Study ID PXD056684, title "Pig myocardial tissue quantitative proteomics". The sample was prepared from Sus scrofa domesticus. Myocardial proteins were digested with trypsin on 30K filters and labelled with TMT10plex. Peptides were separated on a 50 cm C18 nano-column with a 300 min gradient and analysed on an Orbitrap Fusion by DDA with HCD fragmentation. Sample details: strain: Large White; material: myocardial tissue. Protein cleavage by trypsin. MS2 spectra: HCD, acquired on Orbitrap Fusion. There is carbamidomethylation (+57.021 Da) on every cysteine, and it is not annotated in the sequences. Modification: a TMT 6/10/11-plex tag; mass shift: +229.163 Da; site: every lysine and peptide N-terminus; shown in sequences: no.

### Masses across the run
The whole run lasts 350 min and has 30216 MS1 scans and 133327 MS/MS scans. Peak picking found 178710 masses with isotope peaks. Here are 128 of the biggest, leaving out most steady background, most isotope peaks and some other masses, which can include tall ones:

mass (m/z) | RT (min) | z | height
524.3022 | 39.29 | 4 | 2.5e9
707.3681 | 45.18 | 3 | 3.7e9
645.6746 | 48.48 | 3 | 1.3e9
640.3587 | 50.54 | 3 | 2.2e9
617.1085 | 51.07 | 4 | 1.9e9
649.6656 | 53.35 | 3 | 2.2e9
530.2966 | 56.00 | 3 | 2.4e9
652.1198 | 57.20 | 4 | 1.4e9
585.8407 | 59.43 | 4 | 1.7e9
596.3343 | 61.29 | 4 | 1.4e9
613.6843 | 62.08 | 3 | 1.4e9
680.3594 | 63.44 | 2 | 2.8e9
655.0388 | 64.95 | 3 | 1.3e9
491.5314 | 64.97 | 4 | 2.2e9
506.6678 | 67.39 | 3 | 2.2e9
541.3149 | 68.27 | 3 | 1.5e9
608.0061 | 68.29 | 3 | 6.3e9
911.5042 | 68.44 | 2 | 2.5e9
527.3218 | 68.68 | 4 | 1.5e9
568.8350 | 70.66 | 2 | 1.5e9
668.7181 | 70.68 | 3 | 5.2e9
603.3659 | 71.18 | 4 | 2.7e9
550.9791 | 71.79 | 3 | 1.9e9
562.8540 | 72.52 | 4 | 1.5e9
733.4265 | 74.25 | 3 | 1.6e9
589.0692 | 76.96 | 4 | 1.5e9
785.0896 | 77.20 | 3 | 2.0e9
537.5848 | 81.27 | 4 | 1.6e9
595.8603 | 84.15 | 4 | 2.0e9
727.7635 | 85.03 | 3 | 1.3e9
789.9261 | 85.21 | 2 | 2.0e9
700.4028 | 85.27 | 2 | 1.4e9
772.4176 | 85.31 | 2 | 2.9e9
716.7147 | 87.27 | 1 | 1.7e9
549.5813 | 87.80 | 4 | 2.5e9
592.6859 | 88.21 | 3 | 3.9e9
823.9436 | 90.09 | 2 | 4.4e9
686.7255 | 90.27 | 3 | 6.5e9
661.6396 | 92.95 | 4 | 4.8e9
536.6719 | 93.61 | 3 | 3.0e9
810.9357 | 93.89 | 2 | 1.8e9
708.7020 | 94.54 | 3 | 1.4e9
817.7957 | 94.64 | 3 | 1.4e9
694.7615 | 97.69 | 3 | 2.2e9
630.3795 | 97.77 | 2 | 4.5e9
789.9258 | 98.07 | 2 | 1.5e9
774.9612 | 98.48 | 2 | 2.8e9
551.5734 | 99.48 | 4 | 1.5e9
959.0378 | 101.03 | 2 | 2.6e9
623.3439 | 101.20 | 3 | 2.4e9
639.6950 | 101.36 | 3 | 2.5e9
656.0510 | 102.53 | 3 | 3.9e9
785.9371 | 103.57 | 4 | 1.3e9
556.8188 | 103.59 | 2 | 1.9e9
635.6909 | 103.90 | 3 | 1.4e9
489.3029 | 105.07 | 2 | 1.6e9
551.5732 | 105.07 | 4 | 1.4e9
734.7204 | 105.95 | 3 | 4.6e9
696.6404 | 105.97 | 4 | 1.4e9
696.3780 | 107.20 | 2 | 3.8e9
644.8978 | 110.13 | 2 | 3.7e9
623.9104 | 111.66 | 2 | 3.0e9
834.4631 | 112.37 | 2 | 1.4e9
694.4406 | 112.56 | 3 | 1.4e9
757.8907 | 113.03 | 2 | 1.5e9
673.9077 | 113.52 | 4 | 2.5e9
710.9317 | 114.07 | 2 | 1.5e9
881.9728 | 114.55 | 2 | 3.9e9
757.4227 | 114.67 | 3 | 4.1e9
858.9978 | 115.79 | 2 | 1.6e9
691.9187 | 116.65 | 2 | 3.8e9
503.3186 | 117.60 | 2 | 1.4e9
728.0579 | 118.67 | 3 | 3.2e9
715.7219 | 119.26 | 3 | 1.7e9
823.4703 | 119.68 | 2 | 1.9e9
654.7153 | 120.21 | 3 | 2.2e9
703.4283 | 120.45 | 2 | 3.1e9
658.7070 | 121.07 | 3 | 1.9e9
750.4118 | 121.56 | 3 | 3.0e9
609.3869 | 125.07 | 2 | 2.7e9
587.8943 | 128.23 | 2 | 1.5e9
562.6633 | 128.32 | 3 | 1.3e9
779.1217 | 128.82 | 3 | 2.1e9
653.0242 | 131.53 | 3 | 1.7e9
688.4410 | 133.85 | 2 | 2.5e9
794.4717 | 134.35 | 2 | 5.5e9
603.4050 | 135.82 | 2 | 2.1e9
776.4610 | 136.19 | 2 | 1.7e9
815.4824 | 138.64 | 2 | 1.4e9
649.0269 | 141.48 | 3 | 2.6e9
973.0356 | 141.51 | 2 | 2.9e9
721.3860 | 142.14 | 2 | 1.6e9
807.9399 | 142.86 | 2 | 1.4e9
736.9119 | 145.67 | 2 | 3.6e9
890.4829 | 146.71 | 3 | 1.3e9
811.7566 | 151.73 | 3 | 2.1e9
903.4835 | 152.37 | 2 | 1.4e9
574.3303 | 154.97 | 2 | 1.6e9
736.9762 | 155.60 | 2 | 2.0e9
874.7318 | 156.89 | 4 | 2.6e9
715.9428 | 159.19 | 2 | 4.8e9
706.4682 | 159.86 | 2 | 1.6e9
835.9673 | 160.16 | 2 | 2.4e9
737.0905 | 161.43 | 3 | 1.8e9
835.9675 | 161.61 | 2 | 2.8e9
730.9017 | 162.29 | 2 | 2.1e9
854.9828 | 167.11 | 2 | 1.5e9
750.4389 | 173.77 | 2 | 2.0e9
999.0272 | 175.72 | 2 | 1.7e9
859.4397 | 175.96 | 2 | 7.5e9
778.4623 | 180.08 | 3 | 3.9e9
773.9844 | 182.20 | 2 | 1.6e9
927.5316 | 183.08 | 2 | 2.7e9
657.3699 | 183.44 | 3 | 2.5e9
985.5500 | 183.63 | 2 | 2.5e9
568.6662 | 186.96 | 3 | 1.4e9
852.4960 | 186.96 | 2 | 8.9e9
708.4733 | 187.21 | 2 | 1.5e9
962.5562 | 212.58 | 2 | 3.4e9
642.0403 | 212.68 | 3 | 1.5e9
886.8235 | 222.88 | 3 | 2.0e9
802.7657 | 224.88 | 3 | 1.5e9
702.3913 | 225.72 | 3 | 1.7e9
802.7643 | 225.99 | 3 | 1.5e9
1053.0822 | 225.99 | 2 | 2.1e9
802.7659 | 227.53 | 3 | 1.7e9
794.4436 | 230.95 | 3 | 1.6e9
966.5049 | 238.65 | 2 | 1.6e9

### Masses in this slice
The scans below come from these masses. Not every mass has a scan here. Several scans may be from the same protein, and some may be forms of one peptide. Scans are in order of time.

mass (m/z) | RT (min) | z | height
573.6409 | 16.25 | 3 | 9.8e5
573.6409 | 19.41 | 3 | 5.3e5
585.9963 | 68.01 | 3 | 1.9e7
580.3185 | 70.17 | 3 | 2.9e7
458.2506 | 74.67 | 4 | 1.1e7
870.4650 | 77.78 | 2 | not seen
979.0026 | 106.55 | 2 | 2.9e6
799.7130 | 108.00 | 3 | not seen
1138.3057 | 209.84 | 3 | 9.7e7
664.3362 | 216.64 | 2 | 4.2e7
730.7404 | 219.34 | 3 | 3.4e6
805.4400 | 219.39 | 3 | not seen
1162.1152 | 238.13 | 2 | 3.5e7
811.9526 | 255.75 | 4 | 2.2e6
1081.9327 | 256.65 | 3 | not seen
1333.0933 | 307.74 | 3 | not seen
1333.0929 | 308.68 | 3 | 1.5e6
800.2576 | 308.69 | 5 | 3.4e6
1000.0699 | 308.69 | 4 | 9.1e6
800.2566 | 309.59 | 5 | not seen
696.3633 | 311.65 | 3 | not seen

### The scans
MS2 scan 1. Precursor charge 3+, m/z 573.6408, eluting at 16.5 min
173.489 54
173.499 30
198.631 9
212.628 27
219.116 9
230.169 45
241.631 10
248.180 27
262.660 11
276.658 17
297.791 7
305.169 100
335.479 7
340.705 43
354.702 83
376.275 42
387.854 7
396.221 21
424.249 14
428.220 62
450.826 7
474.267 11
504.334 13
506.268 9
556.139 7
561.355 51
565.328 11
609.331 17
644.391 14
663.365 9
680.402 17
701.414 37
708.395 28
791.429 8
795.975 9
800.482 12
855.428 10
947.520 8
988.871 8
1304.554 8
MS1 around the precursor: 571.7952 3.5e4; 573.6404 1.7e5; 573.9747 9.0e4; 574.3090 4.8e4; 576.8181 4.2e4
Ions assigned: no ion series assigned
ID: none found

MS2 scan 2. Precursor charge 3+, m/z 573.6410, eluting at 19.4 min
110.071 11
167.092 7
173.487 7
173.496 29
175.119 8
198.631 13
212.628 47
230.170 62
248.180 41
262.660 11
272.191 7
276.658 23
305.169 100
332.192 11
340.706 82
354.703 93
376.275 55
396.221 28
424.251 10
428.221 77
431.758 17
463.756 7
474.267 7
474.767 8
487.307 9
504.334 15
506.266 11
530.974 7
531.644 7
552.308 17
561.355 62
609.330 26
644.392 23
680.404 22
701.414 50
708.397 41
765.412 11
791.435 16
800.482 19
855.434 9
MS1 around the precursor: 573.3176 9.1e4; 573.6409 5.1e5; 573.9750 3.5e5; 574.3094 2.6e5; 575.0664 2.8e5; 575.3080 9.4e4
Ions assigned: cleaved tag (230.17), y1+ (376.28), y2-NH3+ (487.31), y2+ (504.33), y3+ (561.36)
ID: DGAPGFPGTEGQK
ID confidence: 0.30
Other possibilities: HGQGIEGQVDHRR with an M+1 precursor (0.15); other (0.55)

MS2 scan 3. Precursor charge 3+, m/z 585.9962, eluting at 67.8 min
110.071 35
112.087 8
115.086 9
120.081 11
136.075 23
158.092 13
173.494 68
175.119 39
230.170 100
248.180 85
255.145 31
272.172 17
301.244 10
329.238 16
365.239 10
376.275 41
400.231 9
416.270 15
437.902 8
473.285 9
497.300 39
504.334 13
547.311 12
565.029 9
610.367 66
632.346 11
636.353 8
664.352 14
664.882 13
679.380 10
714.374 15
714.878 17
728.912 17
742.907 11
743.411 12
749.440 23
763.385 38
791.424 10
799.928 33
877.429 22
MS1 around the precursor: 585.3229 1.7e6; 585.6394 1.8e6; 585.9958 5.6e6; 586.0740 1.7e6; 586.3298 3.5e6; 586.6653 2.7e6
Ions assigned: immonium R-NH3 (112.09), y1-NH3+ (158.09), y1+ (175.12), cleaved tag (230.17), y2-NH3+ (255.15), y2+ (272.17), a1+ (301.24), b1+ (329.24), y3+ (400.23), b2+ (416.27), y8++ (497.30), b3+ (547.31), y5+ (610.37), y12++ (714.37), y12++ M+1 (714.88), b11++ (742.91), b11++ M+1 (743.41), y6-NH3+ (749.44), b5+ (763.39), b6+ (877.43)
ID: VSMTDNIRPLQPR
ID confidence: 0.99
Source protein: Carbonic anhydrase 4 (CA4, A0A8D1G474)

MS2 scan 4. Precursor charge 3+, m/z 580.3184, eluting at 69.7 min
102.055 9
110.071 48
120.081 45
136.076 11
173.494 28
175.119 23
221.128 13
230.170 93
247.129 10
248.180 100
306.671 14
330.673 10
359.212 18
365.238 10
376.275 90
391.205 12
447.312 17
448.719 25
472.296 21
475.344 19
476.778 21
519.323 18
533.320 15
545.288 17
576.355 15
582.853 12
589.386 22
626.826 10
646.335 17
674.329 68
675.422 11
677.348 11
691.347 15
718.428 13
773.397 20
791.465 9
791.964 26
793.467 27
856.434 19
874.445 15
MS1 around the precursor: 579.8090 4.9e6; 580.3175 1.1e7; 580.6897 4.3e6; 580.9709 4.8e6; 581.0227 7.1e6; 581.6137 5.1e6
Ions assigned: immonium E (102.06), immonium F (120.08), cleaved tag (230.17), y1+ (376.28), y2+ (475.34), b4+ (545.29), y3+ (589.39), a5+ (646.34), b5+ (674.33), y4+ (718.43), b6+ (773.40), b7-H2O+ (856.43), b7+ (874.45)
ID: SGNGEVTFENVK
ID confidence: 0.99
Source protein: Solute carrier family 25 member 12 (SLC25A12, A0A8D1PGY1)

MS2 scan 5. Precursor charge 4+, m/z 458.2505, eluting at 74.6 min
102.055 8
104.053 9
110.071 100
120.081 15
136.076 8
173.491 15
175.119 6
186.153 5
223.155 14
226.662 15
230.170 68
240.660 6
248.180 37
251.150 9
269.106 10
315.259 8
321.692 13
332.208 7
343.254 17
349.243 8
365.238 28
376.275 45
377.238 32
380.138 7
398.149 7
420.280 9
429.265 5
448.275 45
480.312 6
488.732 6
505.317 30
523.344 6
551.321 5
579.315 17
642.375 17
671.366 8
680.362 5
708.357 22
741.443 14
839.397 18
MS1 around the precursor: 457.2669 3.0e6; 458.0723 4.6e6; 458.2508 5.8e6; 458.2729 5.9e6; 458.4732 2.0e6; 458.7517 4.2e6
Ions assigned: immonium E (102.06), immonium M (104.05), immonium H (110.07), immonium F (120.08), internal-HI-CO (223.16), cleaved tag (230.17), internal-HI (251.15), internal-MH (269.11), y3++ (321.69), a1+ (349.24), y1+ (376.28), b1+ (377.24), internal-EMH-H2O (380.14), internal-EMH (398.15), a2+ (420.28), b2+ (448.28), b6++ (488.73), y2+ (505.32), a3+ (551.32), b3+ (579.32), y3+ (642.38), a4+ (680.36), b4+ (708.36), y4+ (741.44), b5+ (839.40)
ID: FAMEMHIVHEK
ID confidence: 0.99
Source protein: Carbonic anhydrase 4 (CA4, A0A8D1G474)

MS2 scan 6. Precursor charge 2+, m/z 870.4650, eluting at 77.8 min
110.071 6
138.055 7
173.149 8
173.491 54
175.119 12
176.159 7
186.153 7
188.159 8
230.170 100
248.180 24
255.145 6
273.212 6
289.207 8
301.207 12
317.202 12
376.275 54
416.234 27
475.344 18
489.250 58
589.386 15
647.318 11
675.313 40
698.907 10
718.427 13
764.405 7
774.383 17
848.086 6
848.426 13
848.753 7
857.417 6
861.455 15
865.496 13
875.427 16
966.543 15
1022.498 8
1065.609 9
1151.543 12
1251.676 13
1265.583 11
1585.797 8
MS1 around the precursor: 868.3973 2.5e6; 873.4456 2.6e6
Against scan 4, the neutral mass is about 0.98 Da heavier. The peaks in common include scan 4's y1+, y2+, y3+ and y4+. Shifted by that mass: scan 4's b5+ to 675.31, b6+ to 774.38, b7+ to 875.43.
Ions assigned: cleaved tag (230.17), a1+ (289.21), b1+ (317.20), y1+ (376.28), y2+ (475.34), b3+ (489.25), y3+ (589.39), a5+ (647.32), b5+ (675.31), y4+ (718.43), b6+ (774.38), b7-H2O+ (857.42), prec-H2O++ (861.46), y5+ (865.50), b7+ (875.43), y6+ (966.54), b8+ (1022.50), y7+ (1065.61), b9+ (1151.54), y9+ (1251.68), b10+ (1265.58)
ID: SGN[Deamidated]GEVTFENVK
ID confidence: 0.98
Source protein: Solute carrier family 25 member 12 (SLC25A12, A0A8D1PGY1)

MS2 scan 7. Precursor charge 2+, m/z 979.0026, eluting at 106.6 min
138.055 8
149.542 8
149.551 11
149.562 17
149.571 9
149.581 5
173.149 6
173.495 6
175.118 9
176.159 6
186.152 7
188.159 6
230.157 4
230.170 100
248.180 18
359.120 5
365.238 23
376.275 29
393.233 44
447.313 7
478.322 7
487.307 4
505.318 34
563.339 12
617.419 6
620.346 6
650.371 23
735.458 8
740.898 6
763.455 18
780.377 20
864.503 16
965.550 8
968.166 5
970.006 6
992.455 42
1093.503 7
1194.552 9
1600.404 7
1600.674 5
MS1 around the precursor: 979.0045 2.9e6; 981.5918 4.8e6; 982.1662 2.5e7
Ions assigned: cleaved tag (230.17), a1+ (365.24), y1+ (376.28), b1+ (393.23), a2+ (478.32), y2-H2O+ (487.31), y2+ (505.32), b3+ (563.34), y3+ (620.35), b4+ (650.37), a5+ (735.46), b5+ (763.46), y4+ (780.38), b6+ (864.50), b7+ (965.55), prec-H2O++ (970.01), y6+ (992.46), y7+ (1093.50), y8+ (1194.55)
ID: YLGSLTTPDCDEK
ID confidence: 0.99
Source protein: Carbonic anhydrase 4 (CA4, A0A8D1G474)

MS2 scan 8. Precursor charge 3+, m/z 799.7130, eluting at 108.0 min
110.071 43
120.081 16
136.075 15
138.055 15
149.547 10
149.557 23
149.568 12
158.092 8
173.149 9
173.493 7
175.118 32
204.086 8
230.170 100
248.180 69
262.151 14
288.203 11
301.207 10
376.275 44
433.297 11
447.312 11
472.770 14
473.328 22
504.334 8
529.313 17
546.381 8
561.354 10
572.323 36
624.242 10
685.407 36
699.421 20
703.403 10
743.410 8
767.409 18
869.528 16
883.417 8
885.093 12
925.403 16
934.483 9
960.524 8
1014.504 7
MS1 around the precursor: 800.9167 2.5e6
Ions assigned: y1-NH3+ (158.09), y1+ (175.12), cleaved tag (230.17), y2+ (262.15), b3+ (572.32), y5+ (624.24), b4+ (685.41), y8+ (925.40)
ID: VQDIPTGADSCVTSLSCDSR
ID confidence: 0.90
Source protein: Regulatory-associated protein of mTOR (RPTOR, I3L942)

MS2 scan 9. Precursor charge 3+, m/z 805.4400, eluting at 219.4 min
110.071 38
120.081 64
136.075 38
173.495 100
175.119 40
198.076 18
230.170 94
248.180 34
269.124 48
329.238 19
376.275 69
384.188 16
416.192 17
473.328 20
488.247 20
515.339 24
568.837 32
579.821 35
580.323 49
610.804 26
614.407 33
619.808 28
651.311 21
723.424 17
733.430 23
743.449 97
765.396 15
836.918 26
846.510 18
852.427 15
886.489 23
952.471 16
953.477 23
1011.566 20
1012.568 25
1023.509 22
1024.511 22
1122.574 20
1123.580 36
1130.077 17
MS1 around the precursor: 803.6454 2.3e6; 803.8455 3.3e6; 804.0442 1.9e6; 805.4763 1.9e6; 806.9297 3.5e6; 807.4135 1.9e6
Ions assigned: immonium H (110.07), cleaved tag (230.17), y1+ (376.28), b9-H2O++ (610.80), b9++ (619.81), y4+ (733.43), y5+ (846.51), b15-NH3++ (953.48)
ID: WAIQNN[Deamidated]GHSVMVLLEDK with an M+1 precursor
ID confidence: 0.45
Other possibilities: WAIQN[Deamidated]NGHSVMVLLEDK with an M+1 precursor (0.05); other (0.50)
Source protein: Carbonic anhydrase 4 (CA4, A0A8D1G474), if the peptide is right

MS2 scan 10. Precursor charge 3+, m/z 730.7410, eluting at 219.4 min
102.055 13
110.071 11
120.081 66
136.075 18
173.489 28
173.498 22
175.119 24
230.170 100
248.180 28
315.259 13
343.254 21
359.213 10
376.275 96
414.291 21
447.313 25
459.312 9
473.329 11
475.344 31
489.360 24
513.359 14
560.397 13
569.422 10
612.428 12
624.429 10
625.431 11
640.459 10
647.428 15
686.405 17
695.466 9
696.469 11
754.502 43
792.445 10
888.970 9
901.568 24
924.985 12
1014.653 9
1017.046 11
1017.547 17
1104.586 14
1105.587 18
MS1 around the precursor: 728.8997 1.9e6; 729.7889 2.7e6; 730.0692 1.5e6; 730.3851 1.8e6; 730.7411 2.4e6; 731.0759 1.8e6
Ions assigned: immonium E (102.06), immonium Y (136.08), y1+ (175.12), cleaved tag (230.17), a1+ (315.26), b1+ (343.25), b2+ (414.29), b4+ (624.43), b5+ (695.47), y16++ (888.97)
ID: IAPLAEGALPYNLAELQR with a sodium ion in place of a proton (+21.982 Da); the site is not settled
ID confidence: 0.40
Other possibilities: other (0.60)
Source protein: Solute carrier family 25 member 12 (SLC25A12, A0A8D1PGY1), if the peptide is right

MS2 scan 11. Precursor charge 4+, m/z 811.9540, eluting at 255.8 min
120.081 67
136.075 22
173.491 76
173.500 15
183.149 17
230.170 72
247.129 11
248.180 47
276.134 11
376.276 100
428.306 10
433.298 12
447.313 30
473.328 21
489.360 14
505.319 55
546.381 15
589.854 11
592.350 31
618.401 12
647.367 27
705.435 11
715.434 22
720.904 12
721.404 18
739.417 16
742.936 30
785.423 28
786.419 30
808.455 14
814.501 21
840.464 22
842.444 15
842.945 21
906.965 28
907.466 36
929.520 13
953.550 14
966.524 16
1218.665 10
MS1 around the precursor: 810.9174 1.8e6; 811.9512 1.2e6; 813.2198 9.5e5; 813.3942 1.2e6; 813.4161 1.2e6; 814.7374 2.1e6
Ions assigned: immonium F (120.08), cleaved tag (230.17), y1+ (376.28), b2+ (428.31), y2+ (505.32), y3+ (592.35), b4+ (715.43), y4-H2O+ (721.40), y4+ (739.42), b5+ (814.50), y5+ (840.46), y6+ (953.55), b8+ (1218.67)
ID: VVWTVFQEPIQLHENQILTFSEK with an M+1 precursor
ID confidence: 0.85
Other possibilities: other (0.15)
Source protein: Carbonic anhydrase 4 (CA4, A0A8D1G474)

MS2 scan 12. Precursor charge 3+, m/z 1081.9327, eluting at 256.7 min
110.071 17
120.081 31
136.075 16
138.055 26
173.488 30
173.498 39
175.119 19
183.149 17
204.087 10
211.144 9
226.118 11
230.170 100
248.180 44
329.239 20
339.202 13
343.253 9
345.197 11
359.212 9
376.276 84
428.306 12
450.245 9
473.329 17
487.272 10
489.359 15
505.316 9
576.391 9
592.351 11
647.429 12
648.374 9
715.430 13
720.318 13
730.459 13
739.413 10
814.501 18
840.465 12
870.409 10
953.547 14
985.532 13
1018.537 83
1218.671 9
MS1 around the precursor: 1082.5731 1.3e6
Ions assigned: immonium H (110.07), immonium F (120.08), cleaved tag (230.17), b1+ (329.24), internal-PIQ (339.20), y1+ (376.28), b2+ (428.31), y2+ (505.32), y3+ (592.35), b4+ (715.43), y4+ (739.41), b5+ (814.50), y5+ (840.47), y6+ (953.55), b8+ (1218.67)
ID: VVWTVFQEPIQLHENQILTFSEK
ID confidence: 0.99
Source protein: Carbonic anhydrase 4 (CA4, A0A8D1G474)

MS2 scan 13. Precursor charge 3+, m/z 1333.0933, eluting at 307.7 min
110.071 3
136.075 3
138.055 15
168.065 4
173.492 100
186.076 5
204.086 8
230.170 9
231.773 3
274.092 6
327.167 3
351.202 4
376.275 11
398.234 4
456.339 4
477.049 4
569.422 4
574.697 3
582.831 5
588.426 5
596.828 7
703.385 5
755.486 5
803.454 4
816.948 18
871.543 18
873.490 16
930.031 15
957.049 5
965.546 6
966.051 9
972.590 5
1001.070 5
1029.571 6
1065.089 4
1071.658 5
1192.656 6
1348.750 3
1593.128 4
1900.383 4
Ions assigned: immonium H (110.07), cleaved tag (230.17), internal-PAAS (327.17), y1+ (376.28), b2+ (456.34), b3+ (569.42), y3+ (588.43), b9++ (596.83), b12++ (703.39), b5+ (755.49), b14++ (816.95), y6+ (871.54), b15++ (873.49), b16++ (930.03), b17++ (965.55), b17++ M+1 (966.05), y7+ (972.59), b18++ (1001.07), b19++ (1029.57), b20++ (1065.09), y8+ (1071.66), b9+ (1192.66), b11+ (1348.75)
ID: LLLADENGHVGGLNLLAAGAMAGVPAASLVTPADVIK
ID confidence: 0.99
Source protein: Solute carrier family 25 member 12 (SLC25A12, A0A8D1PGY1)

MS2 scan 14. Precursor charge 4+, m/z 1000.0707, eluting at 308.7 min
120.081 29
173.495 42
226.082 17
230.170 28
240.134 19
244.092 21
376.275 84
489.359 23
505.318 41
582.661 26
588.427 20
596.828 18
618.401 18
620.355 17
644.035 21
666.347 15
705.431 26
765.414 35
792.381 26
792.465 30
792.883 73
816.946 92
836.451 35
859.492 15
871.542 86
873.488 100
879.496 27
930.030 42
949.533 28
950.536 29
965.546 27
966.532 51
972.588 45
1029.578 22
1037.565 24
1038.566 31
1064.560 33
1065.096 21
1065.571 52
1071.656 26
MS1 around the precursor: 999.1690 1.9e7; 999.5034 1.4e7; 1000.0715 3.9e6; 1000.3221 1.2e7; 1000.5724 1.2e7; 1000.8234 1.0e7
The same neutral mass as scan 13, in a different charge state. Recurring here: that scan's b17++, b19++, b20++, y1+, y3+, y6+, y7+ and y8+.
Ions assigned: internal-EN-H2O (226.08), cleaved tag (230.17), internal-PAA (240.13), internal-EN (244.09), y1+ (376.28), y2+ (489.36), y3+ (588.43), b9++ (596.83), b14++ (816.95), y6+ (871.54), b15++ (873.49), b16++ (930.03), b17++ (965.55), y7+ (972.59), b19++ (1029.58), b20++ (1065.10), y8+ (1071.66)
ID: LLLADENGHVGGLNLLAAGAMAGVPAASLVTPADVIK
ID confidence: 0.90
Source protein: Solute carrier family 25 member 12 (SLC25A12, A0A8D1PGY1)

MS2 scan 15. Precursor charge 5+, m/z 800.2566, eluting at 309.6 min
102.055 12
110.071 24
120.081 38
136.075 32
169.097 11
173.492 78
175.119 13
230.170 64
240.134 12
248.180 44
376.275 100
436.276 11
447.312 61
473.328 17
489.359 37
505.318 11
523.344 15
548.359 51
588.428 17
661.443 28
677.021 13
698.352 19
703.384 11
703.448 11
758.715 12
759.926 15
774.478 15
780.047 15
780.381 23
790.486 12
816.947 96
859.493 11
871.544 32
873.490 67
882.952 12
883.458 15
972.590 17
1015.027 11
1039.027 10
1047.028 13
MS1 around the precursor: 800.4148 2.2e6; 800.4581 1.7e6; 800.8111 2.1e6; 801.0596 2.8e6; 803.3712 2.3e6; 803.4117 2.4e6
The same neutral mass as scan 14, at another charge. Shared peaks include that scan's b14++, b15++, y1+, y2+, y3+, y6+ and y7+.
Ions assigned: immonium E (102.06), immonium H (110.07), internal-PA (169.10), cleaved tag (230.17), internal-PAA (240.13), y1+ (376.28), y6++ (436.28), y2+ (489.36), y3+ (588.43), b12++ (703.38), y4+ (703.45), b13++ (759.93), b14++ (816.95), y6+ (871.54), b15++ (873.49), y7+ (972.59)
ID: LLLADENGHVGGLNLLAAGAMAGVPAASLVTPADVIK
ID confidence: 0.90
Source protein: Solute carrier family 25 member 12 (SLC25A12, A0A8D1PGY1)

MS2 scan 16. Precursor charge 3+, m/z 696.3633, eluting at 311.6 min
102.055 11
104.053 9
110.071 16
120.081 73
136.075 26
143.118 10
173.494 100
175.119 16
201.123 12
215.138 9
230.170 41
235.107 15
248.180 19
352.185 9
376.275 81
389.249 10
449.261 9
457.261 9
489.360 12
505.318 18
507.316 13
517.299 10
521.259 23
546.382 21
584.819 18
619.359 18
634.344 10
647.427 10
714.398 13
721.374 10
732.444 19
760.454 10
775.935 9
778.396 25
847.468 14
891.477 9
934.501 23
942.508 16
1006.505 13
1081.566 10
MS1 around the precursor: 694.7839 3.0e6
Ions assigned: immonium M (104.05), immonium F (120.08), y1+ (175.12), cleaved tag (230.17), y3+ (389.25), b3-CH4SO+ (457.26), b3+ (521.26), y5+ (619.36), b4+ (634.34), b6-CH4SO+ (714.40), b5+ (721.37), y6+ (732.44), b6+ (778.40), y7+ (847.47), b7+ (891.48), y8+ (934.50), b8-CH4SO+ (942.51), b8+ (1006.51), y9+ (1081.57)
ID: SGM[Oxidation]ISGLDFSDIMVTIR
ID confidence: 0.99
Source protein: Solute carrier family 25 member 12 (SLC25A12, A0A8D1PGY1)

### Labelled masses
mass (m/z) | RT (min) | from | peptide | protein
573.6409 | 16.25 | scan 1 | unknown | -
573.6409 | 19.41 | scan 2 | DGAPGFPGTEGQK (only a guess) | -
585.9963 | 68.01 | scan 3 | VSMTDNIRPLQPR | CA4
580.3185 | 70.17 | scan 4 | SGNGEVTFENVK | SLC25A12
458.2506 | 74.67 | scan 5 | FAMEMHIVHEK | CA4
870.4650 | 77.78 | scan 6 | SGN[Deamidated]GEVTFENVK | SLC25A12
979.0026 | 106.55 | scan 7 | YLGSLTTPDCDEK | CA4
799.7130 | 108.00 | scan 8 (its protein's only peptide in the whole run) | VQDIPTGADSCVTSLSCDSR | RPTOR (rests on one peptide)
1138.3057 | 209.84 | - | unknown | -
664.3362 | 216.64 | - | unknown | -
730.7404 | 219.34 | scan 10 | IAPLAEGALPYNLAELQR plus a sodium ion in place of a proton (+21.982 Da), site not determined (only a guess) | SLC25A12, if the peptide is right
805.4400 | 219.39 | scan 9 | WAIQNN[Deamidated]GHSVMVLLEDK with an M+1 precursor (only a guess) | CA4, if the peptide is right
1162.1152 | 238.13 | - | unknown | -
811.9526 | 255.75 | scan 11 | VVWTVFQEPIQLHENQILTFSEK with an M+1 precursor | CA4
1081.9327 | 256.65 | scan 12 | VVWTVFQEPIQLHENQILTFSEK | CA4
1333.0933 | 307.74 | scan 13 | LLLADENGHVGGLNLLAAGAMAGVPAASLVTPADVIK | SLC25A12
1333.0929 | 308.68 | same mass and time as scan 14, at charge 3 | LLLADENGHVGGLNLLAAGAMAGVPAASLVTPADVIK | SLC25A12
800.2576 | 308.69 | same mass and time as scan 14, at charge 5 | LLLADENGHVGGLNLLAAGAMAGVPAASLVTPADVIK | SLC25A12
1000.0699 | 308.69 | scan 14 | LLLADENGHVGGLNLLAAGAMAGVPAASLVTPADVIK | SLC25A12
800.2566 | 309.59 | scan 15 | LLLADENGHVGGLNLLAAGAMAGVPAASLVTPADVIK | SLC25A12
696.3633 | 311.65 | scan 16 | SGM[Oxidation]ISGLDFSDIMVTIR | SLC25A12

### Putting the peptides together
- Scans 3, 5, 7, 11 and 12: 4 peptides of Carbonic anhydrase 4 (CA4, A0A8D1G474). These scans cover residues 135-145, 300-335 and 344-356 of its 392 residues. Scan 9 may belong here too.
- Scans 4, 6, 13, 14, 15 and 16: 3 peptides of Solute carrier family 25 member 12 (SLC25A12, A0A8D1PGY1). These scans cover residues 143-154, 216-232 and 549-585 of its 719 residues. Scan 10 may belong here too.